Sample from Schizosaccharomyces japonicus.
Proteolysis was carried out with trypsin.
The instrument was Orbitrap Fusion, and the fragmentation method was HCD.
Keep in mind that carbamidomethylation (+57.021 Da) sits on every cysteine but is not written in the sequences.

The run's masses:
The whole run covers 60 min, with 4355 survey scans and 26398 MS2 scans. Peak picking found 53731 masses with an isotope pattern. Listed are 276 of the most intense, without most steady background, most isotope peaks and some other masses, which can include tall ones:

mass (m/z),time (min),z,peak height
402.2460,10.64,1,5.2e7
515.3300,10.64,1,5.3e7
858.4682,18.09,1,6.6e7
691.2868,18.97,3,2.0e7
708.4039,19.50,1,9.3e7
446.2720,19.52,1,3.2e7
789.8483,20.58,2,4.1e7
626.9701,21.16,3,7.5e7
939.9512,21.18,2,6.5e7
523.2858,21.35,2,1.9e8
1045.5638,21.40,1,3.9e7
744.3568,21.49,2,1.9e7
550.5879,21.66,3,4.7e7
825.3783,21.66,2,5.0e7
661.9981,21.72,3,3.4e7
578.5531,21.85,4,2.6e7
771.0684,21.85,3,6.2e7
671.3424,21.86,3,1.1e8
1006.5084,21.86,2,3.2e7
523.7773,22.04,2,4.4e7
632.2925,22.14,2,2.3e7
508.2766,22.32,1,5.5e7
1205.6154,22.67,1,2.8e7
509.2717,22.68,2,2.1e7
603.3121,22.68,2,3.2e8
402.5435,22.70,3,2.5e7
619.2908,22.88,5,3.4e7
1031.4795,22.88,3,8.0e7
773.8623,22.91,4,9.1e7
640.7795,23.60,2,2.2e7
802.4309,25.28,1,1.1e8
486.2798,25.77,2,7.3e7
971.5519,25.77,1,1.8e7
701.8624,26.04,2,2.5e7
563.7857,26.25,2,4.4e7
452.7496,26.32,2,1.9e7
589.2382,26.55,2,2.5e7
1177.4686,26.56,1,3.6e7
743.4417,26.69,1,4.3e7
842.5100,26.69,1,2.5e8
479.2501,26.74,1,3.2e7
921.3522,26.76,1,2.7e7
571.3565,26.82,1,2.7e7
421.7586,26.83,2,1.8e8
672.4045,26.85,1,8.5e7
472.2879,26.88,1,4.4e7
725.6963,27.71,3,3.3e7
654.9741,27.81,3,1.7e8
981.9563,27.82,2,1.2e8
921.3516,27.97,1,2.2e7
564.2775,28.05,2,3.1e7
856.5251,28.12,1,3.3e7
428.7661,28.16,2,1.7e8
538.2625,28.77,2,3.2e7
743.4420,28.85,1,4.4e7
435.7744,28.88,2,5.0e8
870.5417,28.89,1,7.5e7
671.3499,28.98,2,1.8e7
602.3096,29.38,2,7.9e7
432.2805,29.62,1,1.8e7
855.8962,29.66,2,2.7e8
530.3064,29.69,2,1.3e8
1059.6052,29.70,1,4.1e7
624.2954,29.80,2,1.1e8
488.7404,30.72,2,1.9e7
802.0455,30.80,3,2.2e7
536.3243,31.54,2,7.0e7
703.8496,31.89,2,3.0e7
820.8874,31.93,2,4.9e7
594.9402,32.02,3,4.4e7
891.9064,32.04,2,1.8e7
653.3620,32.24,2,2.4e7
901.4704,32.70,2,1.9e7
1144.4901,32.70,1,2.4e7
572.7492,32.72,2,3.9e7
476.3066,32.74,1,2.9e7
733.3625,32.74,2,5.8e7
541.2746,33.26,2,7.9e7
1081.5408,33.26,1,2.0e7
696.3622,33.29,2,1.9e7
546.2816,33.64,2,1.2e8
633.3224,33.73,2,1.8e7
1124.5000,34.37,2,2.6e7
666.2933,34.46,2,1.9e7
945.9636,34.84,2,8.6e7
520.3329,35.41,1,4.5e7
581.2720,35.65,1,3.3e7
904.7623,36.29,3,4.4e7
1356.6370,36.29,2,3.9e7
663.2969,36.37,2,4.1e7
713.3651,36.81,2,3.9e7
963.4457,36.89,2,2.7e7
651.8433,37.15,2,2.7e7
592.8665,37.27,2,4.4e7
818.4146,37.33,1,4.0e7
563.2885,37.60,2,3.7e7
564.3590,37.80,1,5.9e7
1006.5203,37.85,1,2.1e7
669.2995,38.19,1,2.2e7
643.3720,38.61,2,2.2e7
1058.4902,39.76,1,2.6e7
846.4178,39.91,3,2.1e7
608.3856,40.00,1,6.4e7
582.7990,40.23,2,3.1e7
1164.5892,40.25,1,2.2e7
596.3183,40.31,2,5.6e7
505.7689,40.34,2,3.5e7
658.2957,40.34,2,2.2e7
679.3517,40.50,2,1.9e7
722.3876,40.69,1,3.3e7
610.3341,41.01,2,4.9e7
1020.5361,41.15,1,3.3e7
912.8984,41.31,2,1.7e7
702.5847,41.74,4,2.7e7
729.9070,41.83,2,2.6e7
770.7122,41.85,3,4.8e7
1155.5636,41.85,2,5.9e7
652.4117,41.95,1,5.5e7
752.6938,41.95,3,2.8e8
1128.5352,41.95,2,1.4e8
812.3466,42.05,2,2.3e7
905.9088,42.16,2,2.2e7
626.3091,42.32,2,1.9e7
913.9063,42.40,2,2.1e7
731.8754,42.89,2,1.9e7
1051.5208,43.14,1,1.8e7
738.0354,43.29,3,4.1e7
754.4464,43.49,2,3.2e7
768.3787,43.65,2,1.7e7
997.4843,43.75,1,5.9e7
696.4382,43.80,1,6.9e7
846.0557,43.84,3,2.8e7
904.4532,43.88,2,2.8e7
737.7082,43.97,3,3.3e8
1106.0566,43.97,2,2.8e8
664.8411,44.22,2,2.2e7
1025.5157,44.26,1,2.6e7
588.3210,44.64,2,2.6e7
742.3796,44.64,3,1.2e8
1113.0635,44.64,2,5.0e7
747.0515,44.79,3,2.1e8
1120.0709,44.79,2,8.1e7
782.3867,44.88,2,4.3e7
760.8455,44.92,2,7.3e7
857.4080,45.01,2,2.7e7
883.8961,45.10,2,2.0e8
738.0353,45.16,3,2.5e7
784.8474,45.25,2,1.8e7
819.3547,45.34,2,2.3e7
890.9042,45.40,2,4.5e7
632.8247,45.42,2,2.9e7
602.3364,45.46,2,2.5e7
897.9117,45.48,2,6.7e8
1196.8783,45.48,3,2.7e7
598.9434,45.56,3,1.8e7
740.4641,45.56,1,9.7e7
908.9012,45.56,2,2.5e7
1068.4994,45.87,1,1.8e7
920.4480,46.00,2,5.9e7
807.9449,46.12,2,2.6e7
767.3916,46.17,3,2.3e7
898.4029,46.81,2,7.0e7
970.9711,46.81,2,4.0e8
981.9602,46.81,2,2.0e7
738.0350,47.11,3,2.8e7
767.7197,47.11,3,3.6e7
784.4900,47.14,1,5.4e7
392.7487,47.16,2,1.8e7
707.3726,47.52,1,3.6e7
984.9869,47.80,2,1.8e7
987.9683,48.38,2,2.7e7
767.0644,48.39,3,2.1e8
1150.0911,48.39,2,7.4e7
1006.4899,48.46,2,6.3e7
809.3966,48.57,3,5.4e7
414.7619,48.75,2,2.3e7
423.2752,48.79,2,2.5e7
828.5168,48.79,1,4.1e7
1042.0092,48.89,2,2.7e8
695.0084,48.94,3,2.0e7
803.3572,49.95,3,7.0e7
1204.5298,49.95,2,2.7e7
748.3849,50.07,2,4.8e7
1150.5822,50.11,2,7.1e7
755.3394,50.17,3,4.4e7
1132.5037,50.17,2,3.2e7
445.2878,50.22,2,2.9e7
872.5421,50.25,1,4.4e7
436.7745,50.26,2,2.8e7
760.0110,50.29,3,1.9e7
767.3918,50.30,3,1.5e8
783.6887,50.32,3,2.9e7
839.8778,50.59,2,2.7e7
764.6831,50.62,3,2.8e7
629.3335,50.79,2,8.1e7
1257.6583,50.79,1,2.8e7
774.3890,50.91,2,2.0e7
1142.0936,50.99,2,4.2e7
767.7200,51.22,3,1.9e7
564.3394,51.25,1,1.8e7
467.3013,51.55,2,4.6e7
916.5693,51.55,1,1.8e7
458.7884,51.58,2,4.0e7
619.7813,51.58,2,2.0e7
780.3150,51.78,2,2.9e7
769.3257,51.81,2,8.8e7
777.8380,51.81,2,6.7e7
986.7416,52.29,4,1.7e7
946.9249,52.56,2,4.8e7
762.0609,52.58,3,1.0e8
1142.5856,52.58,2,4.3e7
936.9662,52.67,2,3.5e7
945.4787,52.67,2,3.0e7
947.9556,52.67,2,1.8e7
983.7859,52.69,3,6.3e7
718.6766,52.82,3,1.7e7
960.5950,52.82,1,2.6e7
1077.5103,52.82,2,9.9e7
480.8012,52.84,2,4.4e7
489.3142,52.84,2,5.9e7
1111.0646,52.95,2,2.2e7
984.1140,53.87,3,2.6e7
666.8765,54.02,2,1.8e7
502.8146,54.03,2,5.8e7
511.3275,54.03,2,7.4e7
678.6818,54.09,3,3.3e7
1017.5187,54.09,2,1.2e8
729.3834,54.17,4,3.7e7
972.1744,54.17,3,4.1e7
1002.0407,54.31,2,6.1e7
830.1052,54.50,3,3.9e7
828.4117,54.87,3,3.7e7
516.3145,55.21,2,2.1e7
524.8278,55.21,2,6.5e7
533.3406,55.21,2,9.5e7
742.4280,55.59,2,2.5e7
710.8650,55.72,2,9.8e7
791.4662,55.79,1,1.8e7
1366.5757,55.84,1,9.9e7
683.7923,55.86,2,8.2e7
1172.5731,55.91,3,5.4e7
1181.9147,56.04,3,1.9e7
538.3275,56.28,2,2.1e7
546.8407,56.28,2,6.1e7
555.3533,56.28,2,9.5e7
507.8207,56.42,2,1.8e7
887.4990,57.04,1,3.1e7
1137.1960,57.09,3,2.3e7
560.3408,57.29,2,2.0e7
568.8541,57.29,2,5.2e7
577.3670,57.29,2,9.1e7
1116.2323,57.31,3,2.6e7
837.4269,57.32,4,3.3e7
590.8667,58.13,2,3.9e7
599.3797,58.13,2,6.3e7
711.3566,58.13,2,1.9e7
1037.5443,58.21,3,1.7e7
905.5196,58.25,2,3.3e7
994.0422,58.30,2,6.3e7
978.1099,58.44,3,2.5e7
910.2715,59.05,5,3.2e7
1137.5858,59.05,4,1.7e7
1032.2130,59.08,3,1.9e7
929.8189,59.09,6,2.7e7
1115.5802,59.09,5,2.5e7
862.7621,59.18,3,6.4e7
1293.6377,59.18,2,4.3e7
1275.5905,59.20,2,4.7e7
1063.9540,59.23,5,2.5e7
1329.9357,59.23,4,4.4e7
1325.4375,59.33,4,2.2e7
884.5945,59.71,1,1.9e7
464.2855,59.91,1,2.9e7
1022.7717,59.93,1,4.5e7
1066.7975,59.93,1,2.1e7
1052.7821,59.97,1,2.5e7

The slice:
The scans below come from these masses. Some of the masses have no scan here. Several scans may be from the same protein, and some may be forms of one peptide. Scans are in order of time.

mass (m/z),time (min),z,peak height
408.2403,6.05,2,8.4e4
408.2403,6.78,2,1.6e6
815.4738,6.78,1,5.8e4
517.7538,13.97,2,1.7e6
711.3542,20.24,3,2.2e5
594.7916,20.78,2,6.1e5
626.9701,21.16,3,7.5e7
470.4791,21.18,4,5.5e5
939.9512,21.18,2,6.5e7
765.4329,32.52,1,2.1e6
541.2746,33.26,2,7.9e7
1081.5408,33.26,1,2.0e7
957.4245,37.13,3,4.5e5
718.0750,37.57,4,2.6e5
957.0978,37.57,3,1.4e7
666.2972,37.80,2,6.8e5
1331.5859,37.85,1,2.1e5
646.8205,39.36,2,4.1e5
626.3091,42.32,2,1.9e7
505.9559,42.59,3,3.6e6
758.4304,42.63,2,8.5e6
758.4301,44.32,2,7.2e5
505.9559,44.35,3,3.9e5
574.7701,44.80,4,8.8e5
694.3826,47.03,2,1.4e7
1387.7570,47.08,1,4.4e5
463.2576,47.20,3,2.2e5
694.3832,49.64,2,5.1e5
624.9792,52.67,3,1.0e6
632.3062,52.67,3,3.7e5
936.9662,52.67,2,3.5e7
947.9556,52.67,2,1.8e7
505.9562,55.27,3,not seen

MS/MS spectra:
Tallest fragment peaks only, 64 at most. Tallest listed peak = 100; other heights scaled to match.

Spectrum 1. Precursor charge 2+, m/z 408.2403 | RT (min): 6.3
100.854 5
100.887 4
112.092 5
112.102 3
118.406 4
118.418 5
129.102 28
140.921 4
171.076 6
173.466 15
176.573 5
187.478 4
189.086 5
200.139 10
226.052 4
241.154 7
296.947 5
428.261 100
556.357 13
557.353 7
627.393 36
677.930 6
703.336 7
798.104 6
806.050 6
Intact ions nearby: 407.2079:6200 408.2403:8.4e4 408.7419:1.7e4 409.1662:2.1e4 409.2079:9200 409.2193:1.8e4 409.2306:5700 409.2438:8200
Candidate: STAKPVGR - 90%
Source protein: Serpine1 like protein (oga1, B6K6P6)
Assigned peaks:
mz,ion
428.261,y(4)
556.357,y(5)
627.393,y(6)
189.086,b(2)
171.076,b(2)-H2O
200.139,int AK

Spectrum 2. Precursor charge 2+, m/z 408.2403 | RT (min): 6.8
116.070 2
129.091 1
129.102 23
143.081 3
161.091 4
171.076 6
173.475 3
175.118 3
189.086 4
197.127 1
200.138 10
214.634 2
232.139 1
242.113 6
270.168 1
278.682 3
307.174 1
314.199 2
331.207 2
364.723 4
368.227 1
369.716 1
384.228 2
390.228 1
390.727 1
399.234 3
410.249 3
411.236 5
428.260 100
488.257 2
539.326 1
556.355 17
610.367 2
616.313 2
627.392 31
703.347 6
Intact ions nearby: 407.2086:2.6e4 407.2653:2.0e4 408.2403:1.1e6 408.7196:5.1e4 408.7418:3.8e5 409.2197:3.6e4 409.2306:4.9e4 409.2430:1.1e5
Same precursor as scan 1. Recurring here: that scan's b(2), y(4), y(5) and y(6).
Candidate: STAKPVGR - 99%
Source protein: Serpine1 like protein (oga1, B6K6P6)
Assigned peaks:
mz,ion
175.118,y(1)
232.139,y(2)
331.207,y(3)
428.260,y(4)
214.634,y(4) 2+
556.355,y(5)
278.682,y(5) 2+
627.392,y(6)
314.199,y(6) 2+
364.723,y(7) 2+
189.086,b(2)
410.249,y(4)-H2O
411.236,y(4)-NH3
539.326,y(5)-NH3
270.168,y(5)-NH3 2+
610.367,y(6)-NH3
171.076,b(2)-H2O
242.113,b(3)-H2O
161.091,a(2)
399.234,prec-H2O 2+
197.127,int PV
200.138,int AK

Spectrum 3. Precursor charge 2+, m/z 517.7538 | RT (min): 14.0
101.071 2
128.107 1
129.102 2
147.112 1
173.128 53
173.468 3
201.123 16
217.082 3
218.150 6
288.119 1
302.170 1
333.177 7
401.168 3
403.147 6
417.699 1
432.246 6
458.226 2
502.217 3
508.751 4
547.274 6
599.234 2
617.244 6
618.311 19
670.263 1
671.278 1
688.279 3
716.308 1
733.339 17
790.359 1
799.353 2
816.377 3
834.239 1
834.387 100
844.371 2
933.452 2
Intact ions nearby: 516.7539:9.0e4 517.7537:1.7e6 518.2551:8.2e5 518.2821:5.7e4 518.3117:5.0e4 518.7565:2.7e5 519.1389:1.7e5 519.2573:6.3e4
Candidate: TVTDADVDAK - 99%
Source protein: Serpine1 like protein (oga1, B6K6P6)
Assigned peaks:
mz,ion
147.112,y(1)
218.150,y(2)
333.177,y(3)
432.246,y(4)
547.274,y(5)
618.311,y(6)
733.339,y(7)
834.387,y(8)
417.699,y(8) 2+
933.452,y(9)
201.123,b(2)
302.170,b(3)
129.102,y(1)-H2O
716.308,y(7)-NH3
816.377,y(8)-H2O
458.226,y(9)-H2O 2+
799.353,b(8)-H2O
173.128,a(2)
508.751,prec-H2O 2+
217.082,int TD
288.119,int TDA
401.168,int DADV
403.147,int TDAD

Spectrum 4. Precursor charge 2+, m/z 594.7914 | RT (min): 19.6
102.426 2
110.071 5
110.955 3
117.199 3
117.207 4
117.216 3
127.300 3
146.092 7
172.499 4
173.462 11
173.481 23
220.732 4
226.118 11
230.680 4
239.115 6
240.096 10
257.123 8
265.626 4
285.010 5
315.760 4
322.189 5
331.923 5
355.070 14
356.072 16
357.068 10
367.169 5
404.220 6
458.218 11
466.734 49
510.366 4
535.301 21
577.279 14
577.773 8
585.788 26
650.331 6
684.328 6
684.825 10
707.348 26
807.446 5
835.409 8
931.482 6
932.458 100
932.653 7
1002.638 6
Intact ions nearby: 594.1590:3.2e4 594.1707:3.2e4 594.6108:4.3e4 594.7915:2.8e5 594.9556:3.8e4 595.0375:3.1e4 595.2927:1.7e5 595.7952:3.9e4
Candidate: QQPQGN[Deamidated]AAAFR - 99%
Source protein: Serpine1 like protein (oga1, B6K6P6)
Assigned peaks:
mz,ion
322.189,y(2)
535.301,y(5)
650.331,y(6)
707.348,y(7)
835.409,y(8)
932.458,y(9)
466.734,y(9) 2+
257.123,b(2)
458.218,y(9)-NH3 2+
239.115,b(2)-H2O
240.096,b(2)-NH3
585.788,prec-H2O 2+
226.118,int QP

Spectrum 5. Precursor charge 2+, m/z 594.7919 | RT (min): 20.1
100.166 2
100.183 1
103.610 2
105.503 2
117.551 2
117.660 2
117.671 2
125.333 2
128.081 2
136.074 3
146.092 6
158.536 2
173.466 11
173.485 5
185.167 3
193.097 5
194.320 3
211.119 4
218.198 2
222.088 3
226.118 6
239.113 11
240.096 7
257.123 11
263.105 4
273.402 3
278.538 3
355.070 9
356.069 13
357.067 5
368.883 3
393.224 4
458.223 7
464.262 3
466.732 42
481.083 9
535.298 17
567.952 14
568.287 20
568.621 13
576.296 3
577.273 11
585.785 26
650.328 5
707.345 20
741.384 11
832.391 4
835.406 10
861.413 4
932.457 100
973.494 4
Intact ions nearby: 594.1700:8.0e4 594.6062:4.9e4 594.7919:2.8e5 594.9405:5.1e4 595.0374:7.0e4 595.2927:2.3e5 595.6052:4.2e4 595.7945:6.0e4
The same precursor as scan 4. Shared peaks include scan 4's b(2), y(5), y(6), y(7), y(8), y(9) and y(9) 2+.
Candidate: QQPQGN[Deamidated]AAAFR - 99%
Source protein: Serpine1 like protein (oga1, B6K6P6)
Assigned peaks:
mz,ion
393.224,y(3)
464.262,y(4)
535.298,y(5)
650.328,y(6)
707.345,y(7)
835.406,y(8)
932.457,y(9)
466.732,y(9) 2+
257.123,b(2)
458.223,y(9)-NH3 2+
239.113,b(2)-H2O
240.096,b(2)-NH3
585.785,prec-H2O 2+
226.118,int QP

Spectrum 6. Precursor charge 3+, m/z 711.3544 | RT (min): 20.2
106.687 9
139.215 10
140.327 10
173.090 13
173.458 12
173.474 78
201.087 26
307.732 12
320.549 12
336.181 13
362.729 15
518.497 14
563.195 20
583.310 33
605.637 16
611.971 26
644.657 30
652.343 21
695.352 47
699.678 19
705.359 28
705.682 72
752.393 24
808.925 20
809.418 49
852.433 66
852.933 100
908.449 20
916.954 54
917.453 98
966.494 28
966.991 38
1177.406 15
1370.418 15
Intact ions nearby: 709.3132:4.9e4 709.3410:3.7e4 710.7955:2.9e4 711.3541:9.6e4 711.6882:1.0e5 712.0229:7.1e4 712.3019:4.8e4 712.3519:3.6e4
Candidate: EAVESNLSHPTEGAPQGRPR - 90%
Source protein: Serpine1 like protein (oga1, B6K6P6)
Assigned peaks:
mz,ion
583.310,y(11) 2+
695.352,y(13) 2+
808.925,y(15) 2+
852.433,y(16) 2+
916.954,y(17) 2+
966.494,y(18) 2+
644.657,y(18) 3+
201.087,b(2)
908.449,y(17)-NH3 2+
173.090,a(2)
705.359,prec-H2O 3+
705.682,prec-NH3 3+
852.933,y(16) 2+ isotope
917.453,y(17) 2+ isotope
966.991,y(18) 2+ isotope

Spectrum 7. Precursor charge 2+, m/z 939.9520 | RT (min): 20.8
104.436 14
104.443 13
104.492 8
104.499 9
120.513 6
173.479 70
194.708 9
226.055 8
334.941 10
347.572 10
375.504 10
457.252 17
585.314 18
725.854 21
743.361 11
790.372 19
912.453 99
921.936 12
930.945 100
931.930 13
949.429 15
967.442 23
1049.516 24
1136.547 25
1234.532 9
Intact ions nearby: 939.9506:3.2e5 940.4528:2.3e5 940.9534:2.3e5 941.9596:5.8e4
Candidate: EAVESNLSHPTEGAPQGR - 90%
Source protein: Serpine1 like protein (oga1, B6K6P6)
Assigned peaks:
mz,ion
457.252,y(4)
585.314,y(6)
912.453,y(9)
1049.516,y(10)
1136.547,y(11)
725.854,y(14) 2+
790.372,y(15) 2+
743.361,b(7)
967.442,b(9)
949.429,b(9)-H2O
930.945,prec-H2O 2+

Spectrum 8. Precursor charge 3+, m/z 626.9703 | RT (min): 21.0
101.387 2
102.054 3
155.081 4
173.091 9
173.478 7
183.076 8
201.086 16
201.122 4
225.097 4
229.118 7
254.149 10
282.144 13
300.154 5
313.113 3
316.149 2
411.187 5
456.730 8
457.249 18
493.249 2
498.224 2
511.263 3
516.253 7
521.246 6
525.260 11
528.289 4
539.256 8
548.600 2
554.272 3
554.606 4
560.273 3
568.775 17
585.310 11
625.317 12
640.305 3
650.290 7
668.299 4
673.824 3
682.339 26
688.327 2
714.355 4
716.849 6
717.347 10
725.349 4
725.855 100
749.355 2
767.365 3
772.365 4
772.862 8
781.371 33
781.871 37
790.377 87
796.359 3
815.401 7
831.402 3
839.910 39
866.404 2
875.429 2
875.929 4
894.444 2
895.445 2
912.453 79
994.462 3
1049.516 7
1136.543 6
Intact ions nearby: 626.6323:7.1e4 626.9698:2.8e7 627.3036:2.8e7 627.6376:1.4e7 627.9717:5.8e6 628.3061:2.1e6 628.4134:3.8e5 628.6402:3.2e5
Same neutral mass as scan 7, in a different charge state and at about the same time. Shared peaks include scan 7's y(4), y(6), y(9), y(10), y(11), y(14) 2+ and y(15) 2+.
Candidate: EAVESNLSHPTEGAPQGR - 99%
Source protein: Serpine1 like protein (oga1, B6K6P6)
Assigned peaks:
mz,ion
457.249,y(4)
528.289,y(5)
585.310,y(6)
714.355,y(7)
815.401,y(8)
912.453,y(9)
456.730,y(9) 2+
1049.516,y(10)
525.260,y(10) 2+
1136.543,y(11)
568.775,y(11) 2+
625.317,y(12) 2+
682.339,y(13) 2+
725.855,y(14) 2+
790.377,y(15) 2+
839.910,y(16) 2+
560.273,y(16) 3+
875.429,y(17) 2+
201.086,b(2)
300.154,b(3)
511.263,y(5)-NH3
894.444,y(9)-H2O
516.253,y(10)-H2O 2+
673.824,y(13)-NH3 2+
716.849,y(14)-H2O 2+
717.347,y(14)-NH3 2+
781.371,y(15)-H2O 2+
831.402,y(16)-NH3 2+
183.076,b(2)-H2O
282.144,b(3)-H2O
411.187,b(4)-H2O
498.224,b(5)-H2O
725.349,b(7)-H2O
102.054,a(1)
173.091,a(2)
201.122,int LS
225.097,int SH
229.118,int VE
316.149,int VES
781.871,y(15)-H2O 2+ isotope
875.929,y(17) 2+ isotope
895.445,y(9)-H2O isotope

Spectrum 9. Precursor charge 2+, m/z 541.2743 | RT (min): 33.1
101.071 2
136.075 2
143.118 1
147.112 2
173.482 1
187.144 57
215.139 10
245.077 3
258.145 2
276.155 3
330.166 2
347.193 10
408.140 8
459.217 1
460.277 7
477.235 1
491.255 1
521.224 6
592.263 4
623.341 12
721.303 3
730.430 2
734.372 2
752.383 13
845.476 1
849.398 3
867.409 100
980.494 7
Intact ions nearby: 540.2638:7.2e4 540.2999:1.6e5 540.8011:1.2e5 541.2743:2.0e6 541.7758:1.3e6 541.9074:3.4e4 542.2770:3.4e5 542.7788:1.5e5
Candidate: TLDEYLAEK - 99%
Source protein: Serpine1 like protein (oga1, B6K6P6)
Assigned peaks:
mz,ion
147.112,y(1)
276.155,y(2)
347.193,y(3)
460.277,y(4)
623.341,y(5)
752.383,y(6)
867.409,y(7)
980.494,y(8)
215.139,b(2)
330.166,b(3)
258.145,y(2)-H2O
734.372,y(6)-H2O
849.398,y(7)-H2O
187.144,a(2)
245.077,int DE
408.140,int DEY
477.235,int EYLA
521.224,int LDEY
136.075,imm(Y)

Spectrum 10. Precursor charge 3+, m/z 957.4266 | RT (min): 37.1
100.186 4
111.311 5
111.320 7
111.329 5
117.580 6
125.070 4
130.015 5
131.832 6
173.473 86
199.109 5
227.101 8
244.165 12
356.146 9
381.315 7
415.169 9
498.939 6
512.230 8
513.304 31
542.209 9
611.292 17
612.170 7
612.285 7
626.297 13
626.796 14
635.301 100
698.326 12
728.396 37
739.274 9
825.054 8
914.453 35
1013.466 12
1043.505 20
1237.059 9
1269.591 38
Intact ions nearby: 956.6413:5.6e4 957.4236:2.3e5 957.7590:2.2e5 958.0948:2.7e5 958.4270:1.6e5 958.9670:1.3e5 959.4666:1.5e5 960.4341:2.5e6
Candidate: GWGNPVSSEVN[Deamidated]ADSAEPEEGEGSAPATPK - 80%; GWGNPVSSEVNADSAEPEEGEGSAPATPK picked at isotope +1 - 10%
Source protein: Serpine1 like protein (oga1, B6K6P6)
Assigned peaks for the leading candidate:
mz,ion
244.165,y(2)
513.304,y(5)
728.396,y(8)
914.453,y(10)
1043.505,y(11)
1269.591,y(13)
635.301,y(13) 2+
415.169,b(4)
512.230,b(5)
611.292,b(6)
698.326,b(7)
1013.466,b(10)
626.297,y(13)-H2O 2+
626.796,y(13)-NH3 2+
199.109,int TP
227.101,int EP
356.146,int EPE
542.209,int PEEGE

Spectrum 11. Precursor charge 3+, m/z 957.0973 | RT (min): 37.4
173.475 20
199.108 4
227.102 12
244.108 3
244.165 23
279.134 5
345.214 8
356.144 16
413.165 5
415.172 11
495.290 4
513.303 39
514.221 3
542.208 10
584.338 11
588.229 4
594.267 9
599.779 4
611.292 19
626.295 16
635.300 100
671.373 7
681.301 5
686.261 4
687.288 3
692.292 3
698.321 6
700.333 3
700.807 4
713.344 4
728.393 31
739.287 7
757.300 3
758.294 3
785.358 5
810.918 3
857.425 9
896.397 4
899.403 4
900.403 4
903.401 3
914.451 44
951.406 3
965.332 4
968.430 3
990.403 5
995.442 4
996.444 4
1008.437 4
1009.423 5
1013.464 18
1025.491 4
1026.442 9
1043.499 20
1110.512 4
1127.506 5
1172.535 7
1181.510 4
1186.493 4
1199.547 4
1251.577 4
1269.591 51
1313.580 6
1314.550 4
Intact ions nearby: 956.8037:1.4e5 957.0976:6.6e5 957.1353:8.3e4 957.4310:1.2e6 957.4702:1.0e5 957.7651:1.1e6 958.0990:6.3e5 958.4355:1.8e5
Candidate: GWGNPVSSEVNADSAEPEEGEGSAPATPK - 99%
Source protein: Serpine1 like protein (oga1, B6K6P6)
Assigned peaks:
mz,ion
244.165,y(2)
345.214,y(3)
513.303,y(5)
584.338,y(6)
671.373,y(7)
728.393,y(8)
857.425,y(9)
914.451,y(10)
1043.499,y(11)
1172.535,y(12)
1269.591,y(13)
635.300,y(13) 2+
244.108,b(2)
415.172,b(4)
611.292,b(6)
698.321,b(7)
785.358,b(8)
1013.464,b(10)
1127.506,b(11)
1313.580,b(13)
495.290,y(5)-H2O
1025.491,y(11)-H2O
1251.577,y(13)-H2O
626.295,y(13)-H2O 2+
594.267,b(6)-NH3
681.301,b(7)-NH3
896.397,b(9)-H2O
995.442,b(10)-H2O
996.444,b(10)-NH3
1181.510,b(12)-NH3
951.406,prec-NH3 3+
199.108,int TP
227.102,int EP
356.144,int EPE
413.165,int PEEG
542.208,int PEEGE

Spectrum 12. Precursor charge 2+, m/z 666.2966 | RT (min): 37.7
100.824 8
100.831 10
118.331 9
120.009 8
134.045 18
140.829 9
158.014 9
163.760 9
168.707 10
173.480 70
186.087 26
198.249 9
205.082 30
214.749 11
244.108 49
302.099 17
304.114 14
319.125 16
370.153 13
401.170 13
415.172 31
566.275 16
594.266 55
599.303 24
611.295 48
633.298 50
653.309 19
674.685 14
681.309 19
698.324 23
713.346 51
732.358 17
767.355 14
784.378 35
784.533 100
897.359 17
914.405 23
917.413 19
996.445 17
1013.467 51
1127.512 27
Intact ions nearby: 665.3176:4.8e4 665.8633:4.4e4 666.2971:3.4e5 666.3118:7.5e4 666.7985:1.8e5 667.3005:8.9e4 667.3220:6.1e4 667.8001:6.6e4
Against scan 11, this peptide measures about 1537.69 Da lighter. Shared peaks include scan 11's b(2), b(4), b(6), b(7), b(10) and b(11).
Candidate: GWGNPVSSEVNAD - 99%
Source protein: Serpine1 like protein (oga1, B6K6P6)
Assigned peaks:
mz,ion
134.045,y(1)
205.082,y(2)
319.125,y(3)
917.413,y(9)
244.108,b(2)
415.172,b(4)
611.295,b(6)
698.324,b(7)
914.405,b(9)
1013.467,b(10)
1127.512,b(11)
302.099,y(3)-NH3
401.170,y(4)-NH3
594.266,b(6)-NH3
996.445,b(10)-NH3
186.087,int NA
304.114,int SSE
599.303,int PVSSEV

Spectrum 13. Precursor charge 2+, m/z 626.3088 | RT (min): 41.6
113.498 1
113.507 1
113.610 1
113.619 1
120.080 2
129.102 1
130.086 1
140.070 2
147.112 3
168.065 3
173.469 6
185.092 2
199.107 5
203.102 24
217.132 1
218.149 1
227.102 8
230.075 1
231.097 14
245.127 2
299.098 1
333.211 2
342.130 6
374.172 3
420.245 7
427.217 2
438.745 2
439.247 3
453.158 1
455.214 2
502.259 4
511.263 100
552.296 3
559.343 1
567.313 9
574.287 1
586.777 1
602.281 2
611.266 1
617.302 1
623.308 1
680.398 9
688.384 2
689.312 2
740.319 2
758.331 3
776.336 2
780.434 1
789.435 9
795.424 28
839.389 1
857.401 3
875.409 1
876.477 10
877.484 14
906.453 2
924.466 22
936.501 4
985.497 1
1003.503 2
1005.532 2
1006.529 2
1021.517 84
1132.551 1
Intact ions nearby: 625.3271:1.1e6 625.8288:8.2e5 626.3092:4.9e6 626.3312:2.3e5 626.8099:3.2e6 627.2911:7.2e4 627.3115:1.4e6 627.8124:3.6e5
Candidate: TEPEDLFSSVK - 99%
Source protein: Serpine1 like protein (oga1, B6K6P6)
Assigned peaks:
mz,ion
147.112,y(1)
333.211,y(3)
420.245,y(4)
567.313,y(5)
680.398,y(6)
795.424,y(7)
924.466,y(8)
1021.517,y(9)
511.263,y(9) 2+
231.097,b(2)
129.102,y(1)-H2O
130.086,y(1)-NH3
906.453,y(8)-H2O
1003.503,y(9)-H2O
502.259,y(9)-H2O 2+
1132.551,y(10)-H2O
203.102,a(2)
617.302,prec-H2O 2+
199.107,int EP-CO
227.102,int EP
342.130,int PED
455.214,int PEDL
602.281,int PEDLF
689.312,int PEDLFS
120.080,imm(F)

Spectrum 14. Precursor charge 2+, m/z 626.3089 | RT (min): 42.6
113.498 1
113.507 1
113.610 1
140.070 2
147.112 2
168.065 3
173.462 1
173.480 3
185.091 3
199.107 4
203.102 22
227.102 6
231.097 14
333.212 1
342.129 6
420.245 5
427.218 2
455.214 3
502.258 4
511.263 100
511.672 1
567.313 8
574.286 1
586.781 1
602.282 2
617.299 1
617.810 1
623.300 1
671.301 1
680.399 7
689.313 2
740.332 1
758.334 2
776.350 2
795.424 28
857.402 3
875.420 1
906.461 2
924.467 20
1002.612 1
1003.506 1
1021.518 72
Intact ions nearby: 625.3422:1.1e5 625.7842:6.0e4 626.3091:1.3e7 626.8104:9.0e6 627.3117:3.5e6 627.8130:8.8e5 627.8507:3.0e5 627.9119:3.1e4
The same precursor as scan 13. The peaks in common include scan 13's y(3), y(4), y(5), y(6), y(7), y(8), y(9) and y(9) 2+.
Candidate: TEPEDLFSSVK - 99%
Source protein: Serpine1 like protein (oga1, B6K6P6)
Assigned peaks:
mz,ion
147.112,y(1)
333.212,y(3)
420.245,y(4)
567.313,y(5)
680.399,y(6)
795.424,y(7)
924.467,y(8)
1021.518,y(9)
511.263,y(9) 2+
231.097,b(2)
906.461,y(8)-H2O
1003.506,y(9)-H2O
502.258,y(9)-H2O 2+
203.102,a(2)
617.299,prec-H2O 2+
199.107,int EP-CO
227.102,int EP
342.129,int PED
455.214,int PEDL
602.282,int PEDLF
689.313,int PEDLFS

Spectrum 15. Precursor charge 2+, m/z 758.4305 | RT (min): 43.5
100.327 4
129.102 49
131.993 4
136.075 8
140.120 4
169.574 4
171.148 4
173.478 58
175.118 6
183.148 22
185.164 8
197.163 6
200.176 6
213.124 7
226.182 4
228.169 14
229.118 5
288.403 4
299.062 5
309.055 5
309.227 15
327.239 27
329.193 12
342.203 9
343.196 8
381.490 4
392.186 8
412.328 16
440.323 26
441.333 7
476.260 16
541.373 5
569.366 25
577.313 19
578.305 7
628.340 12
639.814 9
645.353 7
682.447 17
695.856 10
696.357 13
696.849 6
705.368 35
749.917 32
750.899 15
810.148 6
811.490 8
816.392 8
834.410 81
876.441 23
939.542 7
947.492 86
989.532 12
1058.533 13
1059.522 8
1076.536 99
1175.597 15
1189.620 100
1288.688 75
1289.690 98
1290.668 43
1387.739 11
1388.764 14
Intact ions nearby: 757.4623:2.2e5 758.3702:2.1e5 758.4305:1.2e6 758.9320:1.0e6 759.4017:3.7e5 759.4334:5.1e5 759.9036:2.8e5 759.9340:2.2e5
Candidate: KVVLEIEQTFGPR - 99%
Source protein: Serpine1 like protein (oga1, B6K6P6)
Assigned peaks:
mz,ion
175.118,y(1)
329.193,y(3)
476.260,y(4)
577.313,y(5)
705.368,y(6)
834.410,y(7)
947.492,y(8)
1076.536,y(9)
1189.620,y(10)
1288.688,y(11)
228.169,b(2)
327.239,b(3)
440.323,b(4)
569.366,b(5)
682.447,b(6)
811.490,b(7)
939.542,b(8)
816.392,y(7)-H2O
1058.533,y(9)-H2O
309.227,b(3)-H2O
200.176,a(2)
412.328,a(4)
541.373,a(5)
749.917,prec-NH3 2+
342.203,int VLE
1289.690,y(11) isotope

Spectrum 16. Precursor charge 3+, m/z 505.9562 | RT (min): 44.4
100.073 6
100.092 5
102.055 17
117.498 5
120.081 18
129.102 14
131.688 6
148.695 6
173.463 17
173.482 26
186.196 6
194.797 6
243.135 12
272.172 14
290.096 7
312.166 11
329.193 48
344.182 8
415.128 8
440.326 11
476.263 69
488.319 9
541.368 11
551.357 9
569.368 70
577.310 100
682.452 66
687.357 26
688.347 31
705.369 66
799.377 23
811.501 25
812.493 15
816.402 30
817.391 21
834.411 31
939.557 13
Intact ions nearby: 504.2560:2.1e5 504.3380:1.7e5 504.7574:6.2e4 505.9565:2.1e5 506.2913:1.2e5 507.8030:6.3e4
Same neutral mass as scan 15, in a different charge state. Recurring here: that scan's b(6), b(7), b(8), y(3), y(4), y(5), y(6) and y(7).
Candidate: KVVLEIEQTFGPR - 99%
Source protein: Serpine1 like protein (oga1, B6K6P6)
Assigned peaks:
mz,ion
272.172,y(2)
329.193,y(3)
476.263,y(4)
577.310,y(5)
705.369,y(6)
834.411,y(7)
440.326,b(4)
569.368,b(5)
682.452,b(6)
811.501,b(7)
939.557,b(8)
312.166,y(3)-NH3
687.357,y(6)-H2O
688.347,y(6)-NH3
344.182,y(6)-H2O 2+
816.402,y(7)-H2O
817.391,y(7)-NH3
551.357,b(5)-H2O
243.135,int LE
102.055,imm(E)
120.081,imm(F)

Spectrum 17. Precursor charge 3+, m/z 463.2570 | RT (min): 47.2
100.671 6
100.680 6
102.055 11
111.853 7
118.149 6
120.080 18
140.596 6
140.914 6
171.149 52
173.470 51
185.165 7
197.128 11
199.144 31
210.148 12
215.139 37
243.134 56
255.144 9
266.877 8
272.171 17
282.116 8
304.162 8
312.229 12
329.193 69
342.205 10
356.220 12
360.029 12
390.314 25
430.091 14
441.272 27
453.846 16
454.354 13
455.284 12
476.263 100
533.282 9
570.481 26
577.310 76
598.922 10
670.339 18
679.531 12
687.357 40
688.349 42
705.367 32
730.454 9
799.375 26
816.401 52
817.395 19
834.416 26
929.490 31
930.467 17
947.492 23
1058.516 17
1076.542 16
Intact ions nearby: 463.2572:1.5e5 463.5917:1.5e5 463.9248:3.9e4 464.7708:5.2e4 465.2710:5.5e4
Against scan 15, this peptide measures about 128.10 Da lighter. Shared peaks include scan 15's y(3), y(4), y(5), y(6), y(7), y(8) and y(9). Moved by the same mass: scan 15's b(3) to 199.144 (b(2) here), b(4) to 312.229 (b(3) here), b(5) to 441.272 (b(4) here).
Candidate: VVLEIEQTFGPR - 99%
Source protein: Serpine1 like protein (oga1, B6K6P6)
Assigned peaks:
mz,ion
272.171,y(2)
329.193,y(3)
476.263,y(4)
577.310,y(5)
705.367,y(6)
834.416,y(7)
947.492,y(8)
1076.542,y(9)
199.144,b(2)
312.229,b(3)
441.272,b(4)
255.144,y(2)-NH3
687.357,y(6)-H2O
688.349,y(6)-NH3
816.401,y(7)-H2O
817.395,y(7)-NH3
929.490,y(8)-H2O
930.467,y(8)-NH3
1058.516,y(9)-H2O
171.149,a(2)
215.139,int LE-CO
243.134,int LE
342.205,int VLE
356.220,int LEI
455.284,int VLEI
102.055,imm(E)
120.080,imm(F)

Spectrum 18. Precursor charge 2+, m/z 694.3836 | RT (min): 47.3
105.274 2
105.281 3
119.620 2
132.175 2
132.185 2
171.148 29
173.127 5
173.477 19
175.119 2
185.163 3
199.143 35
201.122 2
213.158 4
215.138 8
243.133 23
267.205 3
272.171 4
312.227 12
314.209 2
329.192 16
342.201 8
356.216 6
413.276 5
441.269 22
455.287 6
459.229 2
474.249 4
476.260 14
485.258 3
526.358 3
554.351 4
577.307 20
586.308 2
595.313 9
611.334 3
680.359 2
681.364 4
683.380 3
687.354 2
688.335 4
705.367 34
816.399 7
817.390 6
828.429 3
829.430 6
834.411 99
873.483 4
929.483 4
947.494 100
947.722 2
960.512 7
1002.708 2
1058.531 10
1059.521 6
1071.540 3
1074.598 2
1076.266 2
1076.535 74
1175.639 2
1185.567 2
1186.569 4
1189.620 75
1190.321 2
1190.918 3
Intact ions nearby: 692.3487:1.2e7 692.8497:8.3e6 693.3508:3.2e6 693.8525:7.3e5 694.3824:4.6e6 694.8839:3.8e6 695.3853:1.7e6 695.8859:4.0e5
Same neutral mass as scan 17, at another charge and at about the same time. The peaks in common include scan 17's y(2), y(3), y(4), y(5), y(6), y(7), y(8) and y(9).
Candidate: VVLEIEQTFGPR - 99%
Source protein: Serpine1 like protein (oga1, B6K6P6)
Assigned peaks:
mz,ion
175.119,y(1)
272.171,y(2)
329.192,y(3)
476.260,y(4)
577.307,y(5)
705.367,y(6)
834.411,y(7)
947.494,y(8)
474.249,y(8) 2+
1076.535,y(9)
1189.620,y(10)
595.313,y(10) 2+
199.143,b(2)
312.227,b(3)
441.269,b(4)
554.351,b(5)
459.229,y(4)-NH3
687.354,y(6)-H2O
688.335,y(6)-NH3
816.399,y(7)-H2O
817.390,y(7)-NH3
929.483,y(8)-H2O
1058.531,y(9)-H2O
586.308,y(10)-H2O 2+
171.148,a(2)
413.276,a(4)
526.358,a(5)
185.163,int VL-CO
213.158,int VL
215.138,int LE-CO
243.133,int LE
342.201,int VLE
356.216,int LEI
455.287,int VLEI
485.258,int LEIE

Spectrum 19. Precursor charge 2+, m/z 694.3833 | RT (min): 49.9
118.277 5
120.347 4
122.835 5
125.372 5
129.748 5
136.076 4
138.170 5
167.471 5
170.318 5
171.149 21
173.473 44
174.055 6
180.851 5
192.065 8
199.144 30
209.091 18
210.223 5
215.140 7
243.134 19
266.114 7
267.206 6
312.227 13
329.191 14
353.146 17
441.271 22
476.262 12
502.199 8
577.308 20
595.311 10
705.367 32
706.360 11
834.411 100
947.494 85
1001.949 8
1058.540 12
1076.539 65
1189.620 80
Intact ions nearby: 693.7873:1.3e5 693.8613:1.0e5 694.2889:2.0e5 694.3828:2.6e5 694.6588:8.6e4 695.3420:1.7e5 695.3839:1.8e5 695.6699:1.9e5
The same precursor as scan 18, but 3 min later. The peaks in common include scan 18's y(4), y(5), y(6), y(7), y(8), y(9), y(10) and y(10) 2+.
Candidate: VVLEIEQTFGPR - 99%
Source protein: Serpine1 like protein (oga1, B6K6P6)
Assigned peaks:
mz,ion
329.191,y(3)
476.262,y(4)
577.308,y(5)
705.367,y(6)
834.411,y(7)
947.494,y(8)
1076.539,y(9)
1189.620,y(10)
595.311,y(10) 2+
199.144,b(2)
312.227,b(3)
441.271,b(4)
171.149,a(2)
215.140,int LE-CO
243.134,int LE

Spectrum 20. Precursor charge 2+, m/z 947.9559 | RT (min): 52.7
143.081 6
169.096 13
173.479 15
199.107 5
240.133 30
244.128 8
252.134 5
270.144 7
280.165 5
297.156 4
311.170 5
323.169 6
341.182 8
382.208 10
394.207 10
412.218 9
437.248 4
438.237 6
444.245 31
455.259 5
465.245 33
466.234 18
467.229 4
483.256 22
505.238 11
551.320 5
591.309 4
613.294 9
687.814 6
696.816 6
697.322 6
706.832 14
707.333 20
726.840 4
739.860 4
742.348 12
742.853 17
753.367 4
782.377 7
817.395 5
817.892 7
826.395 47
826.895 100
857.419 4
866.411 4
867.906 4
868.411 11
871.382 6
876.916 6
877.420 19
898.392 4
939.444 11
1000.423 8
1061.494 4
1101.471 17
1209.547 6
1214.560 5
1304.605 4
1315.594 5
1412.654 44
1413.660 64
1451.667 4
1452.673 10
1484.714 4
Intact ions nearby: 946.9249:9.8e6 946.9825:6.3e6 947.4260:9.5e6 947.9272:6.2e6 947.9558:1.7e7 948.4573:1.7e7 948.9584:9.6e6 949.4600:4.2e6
Candidate: AATPAAPTLTEEEFPSLGA + a sodium ion in place of a proton (+21.982 Da) (site open) - 90%
Source protein: Serpine1 like protein (oga1, B6K6P6)
Assigned peaks:
mz,ion
444.245,y(5)
591.309,y(6)
871.382,y(8)
1000.423,y(9)
1101.471,y(10)
1214.560,y(11)
1315.594,y(12)
1412.654,y(13)
143.081,b(2)
244.128,b(3)
341.182,b(4)
412.218,b(5)
483.256,b(6)
1304.605,b(13)
1451.667,b(14)
323.169,b(4)-H2O
394.207,b(5)-H2O
465.245,b(6)-H2O
455.259,a(6)
939.444,prec-NH3 2+
240.133,int PAA
252.134,int ATP-H2O
270.144,int ATP
438.237,int PAAPT
551.320,int PAAPTL
1413.660,y(13) isotope

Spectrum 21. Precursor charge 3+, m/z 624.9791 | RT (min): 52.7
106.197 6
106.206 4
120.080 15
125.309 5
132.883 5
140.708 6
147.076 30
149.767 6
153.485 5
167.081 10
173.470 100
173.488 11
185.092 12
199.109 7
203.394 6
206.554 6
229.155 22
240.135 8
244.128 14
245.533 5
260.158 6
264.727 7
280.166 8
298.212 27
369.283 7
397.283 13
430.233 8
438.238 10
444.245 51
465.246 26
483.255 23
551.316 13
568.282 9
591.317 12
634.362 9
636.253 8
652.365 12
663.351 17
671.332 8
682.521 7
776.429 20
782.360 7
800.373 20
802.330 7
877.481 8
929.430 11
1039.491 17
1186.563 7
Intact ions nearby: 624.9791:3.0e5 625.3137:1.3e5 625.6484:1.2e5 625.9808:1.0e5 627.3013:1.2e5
Relative to scan 20, this peptide measures about 21.98 Da lighter. Recurring here: that scan's b(3), b(6), y(5) and y(6).
Candidate: AATPAAPTLTEEEFPSLGA - 90%
Source protein: Serpine1 like protein (oga1, B6K6P6)
Assigned peaks:
mz,ion
147.076,y(2)
260.158,y(3)
444.245,y(5)
591.317,y(6)
244.128,b(3)
483.255,b(6)
465.246,b(6)-H2O
663.351,b(8)-H2O
776.429,b(9)-H2O
877.481,b(10)-H2O
240.135,int PAA
551.316,int PAAPTL
120.080,imm(F)

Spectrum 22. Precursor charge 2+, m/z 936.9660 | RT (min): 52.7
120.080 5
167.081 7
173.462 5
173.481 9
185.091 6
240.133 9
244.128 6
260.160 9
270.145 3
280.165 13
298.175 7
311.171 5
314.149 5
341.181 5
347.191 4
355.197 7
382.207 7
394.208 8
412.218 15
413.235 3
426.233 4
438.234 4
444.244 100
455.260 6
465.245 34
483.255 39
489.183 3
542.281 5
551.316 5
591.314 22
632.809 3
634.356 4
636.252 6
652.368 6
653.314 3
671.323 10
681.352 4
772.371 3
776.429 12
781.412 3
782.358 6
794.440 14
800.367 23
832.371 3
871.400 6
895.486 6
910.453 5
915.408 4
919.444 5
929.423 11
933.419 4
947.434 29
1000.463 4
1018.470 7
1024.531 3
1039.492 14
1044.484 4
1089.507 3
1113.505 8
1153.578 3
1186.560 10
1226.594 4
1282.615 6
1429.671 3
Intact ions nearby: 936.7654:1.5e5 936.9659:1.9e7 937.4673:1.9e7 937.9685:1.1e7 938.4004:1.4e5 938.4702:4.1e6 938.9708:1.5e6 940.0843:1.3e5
Same neutral mass as scan 21, in a different charge state and at about the same time. Recurring here: scan 21's b(3), b(6), y(3), y(5) and y(6).
Candidate: AATPAAPTLTEEEFPSLGA - 99%
Source protein: Serpine1 like protein (oga1, B6K6P6)
Assigned peaks:
mz,ion
260.160,y(3)
347.191,y(4)
444.244,y(5)
591.314,y(6)
244.128,b(3)
341.181,b(4)
412.218,b(5)
483.255,b(6)
681.352,b(8)
794.440,b(9)
895.486,b(10)
1024.531,b(11)
1153.578,b(12)
1282.615,b(13)
1429.671,b(14)
426.233,y(5)-H2O
394.208,b(5)-H2O
465.245,b(6)-H2O
776.429,b(9)-H2O
455.260,a(6)
167.081,int PS-H2O
185.091,int PS
240.133,int PAA
270.145,int ATP
280.165,int PSL-H2O
298.175,int PSL
355.197,int PSLG
413.235,int PTLT
438.234,int PAAPT
489.183,int TEEE
542.281,int PTLTE
551.316,int PAAPTL
671.323,int PTLTEE
120.080,imm(F)

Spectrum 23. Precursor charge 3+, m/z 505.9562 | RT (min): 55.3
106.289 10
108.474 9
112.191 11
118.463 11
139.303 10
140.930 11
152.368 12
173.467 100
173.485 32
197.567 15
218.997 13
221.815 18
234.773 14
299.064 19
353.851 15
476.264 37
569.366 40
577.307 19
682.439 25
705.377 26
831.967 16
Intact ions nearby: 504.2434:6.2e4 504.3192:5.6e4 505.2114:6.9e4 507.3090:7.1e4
The same precursor as scan 16, but 11 min later. Recurring here: scan 16's b(5), b(6), y(4), y(5) and y(6).
Candidate: KVVLEIEQTFGPR - 90%
Source protein: Serpine1 like protein (oga1, B6K6P6)
Assigned peaks:
mz,ion
476.264,y(4)
577.307,y(5)
705.377,y(6)
569.366,b(5)
682.439,b(6)

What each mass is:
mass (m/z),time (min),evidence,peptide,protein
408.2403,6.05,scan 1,STAKPVGR,oga1
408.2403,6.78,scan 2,STAKPVGR,oga1
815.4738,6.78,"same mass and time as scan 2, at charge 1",STAKPVGR,oga1
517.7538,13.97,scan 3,TVTDADVDAK,oga1
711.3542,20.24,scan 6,EAVESNLSHPTEGAPQGRPR,oga1
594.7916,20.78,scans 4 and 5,QQPQGN[Deamidated]AAAFR,oga1
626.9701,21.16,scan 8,EAVESNLSHPTEGAPQGR,oga1
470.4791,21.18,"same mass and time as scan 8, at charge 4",EAVESNLSHPTEGAPQGR,oga1
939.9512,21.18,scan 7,EAVESNLSHPTEGAPQGR,oga1
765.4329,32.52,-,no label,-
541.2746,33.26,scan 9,TLDEYLAEK,oga1
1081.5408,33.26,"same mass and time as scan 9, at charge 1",TLDEYLAEK,oga1
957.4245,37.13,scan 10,GWGNPVSSEVN[Deamidated]ADSAEPEEGEGSAPATPK (uncertain),oga1
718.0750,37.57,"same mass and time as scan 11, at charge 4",GWGNPVSSEVNADSAEPEEGEGSAPATPK,oga1
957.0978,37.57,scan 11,GWGNPVSSEVNADSAEPEEGEGSAPATPK,oga1
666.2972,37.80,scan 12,GWGNPVSSEVNAD,oga1
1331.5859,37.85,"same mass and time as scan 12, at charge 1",GWGNPVSSEVNAD,oga1
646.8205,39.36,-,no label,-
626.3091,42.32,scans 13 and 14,TEPEDLFSSVK,oga1
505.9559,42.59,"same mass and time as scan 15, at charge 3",KVVLEIEQTFGPR,oga1
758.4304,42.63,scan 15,KVVLEIEQTFGPR,oga1
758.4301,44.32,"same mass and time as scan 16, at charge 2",KVVLEIEQTFGPR,oga1
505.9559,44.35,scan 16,KVVLEIEQTFGPR,oga1
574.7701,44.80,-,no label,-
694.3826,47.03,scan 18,VVLEIEQTFGPR,oga1
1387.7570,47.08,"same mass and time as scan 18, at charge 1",VVLEIEQTFGPR,oga1
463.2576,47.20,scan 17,VVLEIEQTFGPR,oga1
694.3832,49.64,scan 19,VVLEIEQTFGPR,oga1
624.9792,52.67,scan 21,AATPAAPTLTEEEFPSLGA,oga1
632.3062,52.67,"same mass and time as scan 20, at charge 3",AATPAAPTLTEEEFPSLGA with a sodium ion in place of a proton (+21.982 Da); the site is not settled,oga1
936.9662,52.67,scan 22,AATPAAPTLTEEEFPSLGA,oga1
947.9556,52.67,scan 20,AATPAAPTLTEEEFPSLGA + a sodium ion in place of a proton (+21.982 Da) (site open),oga1
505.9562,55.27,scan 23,KVVLEIEQTFGPR,oga1

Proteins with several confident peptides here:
- Scans 1, 2, 3, 4, 5, 6, 7, 8, 9, 10, 11, 12, 13, 14, 15, 16, 17, 18, 19, 20, 21, 22 and 23: 12 peptides of Serpine1 like protein (oga1, B6K6P6). These scans cover residues 70-80, 84-103, 126-154, 161-169, 171-188, 198-208, 224-236 and 259-277 of its 277 residues.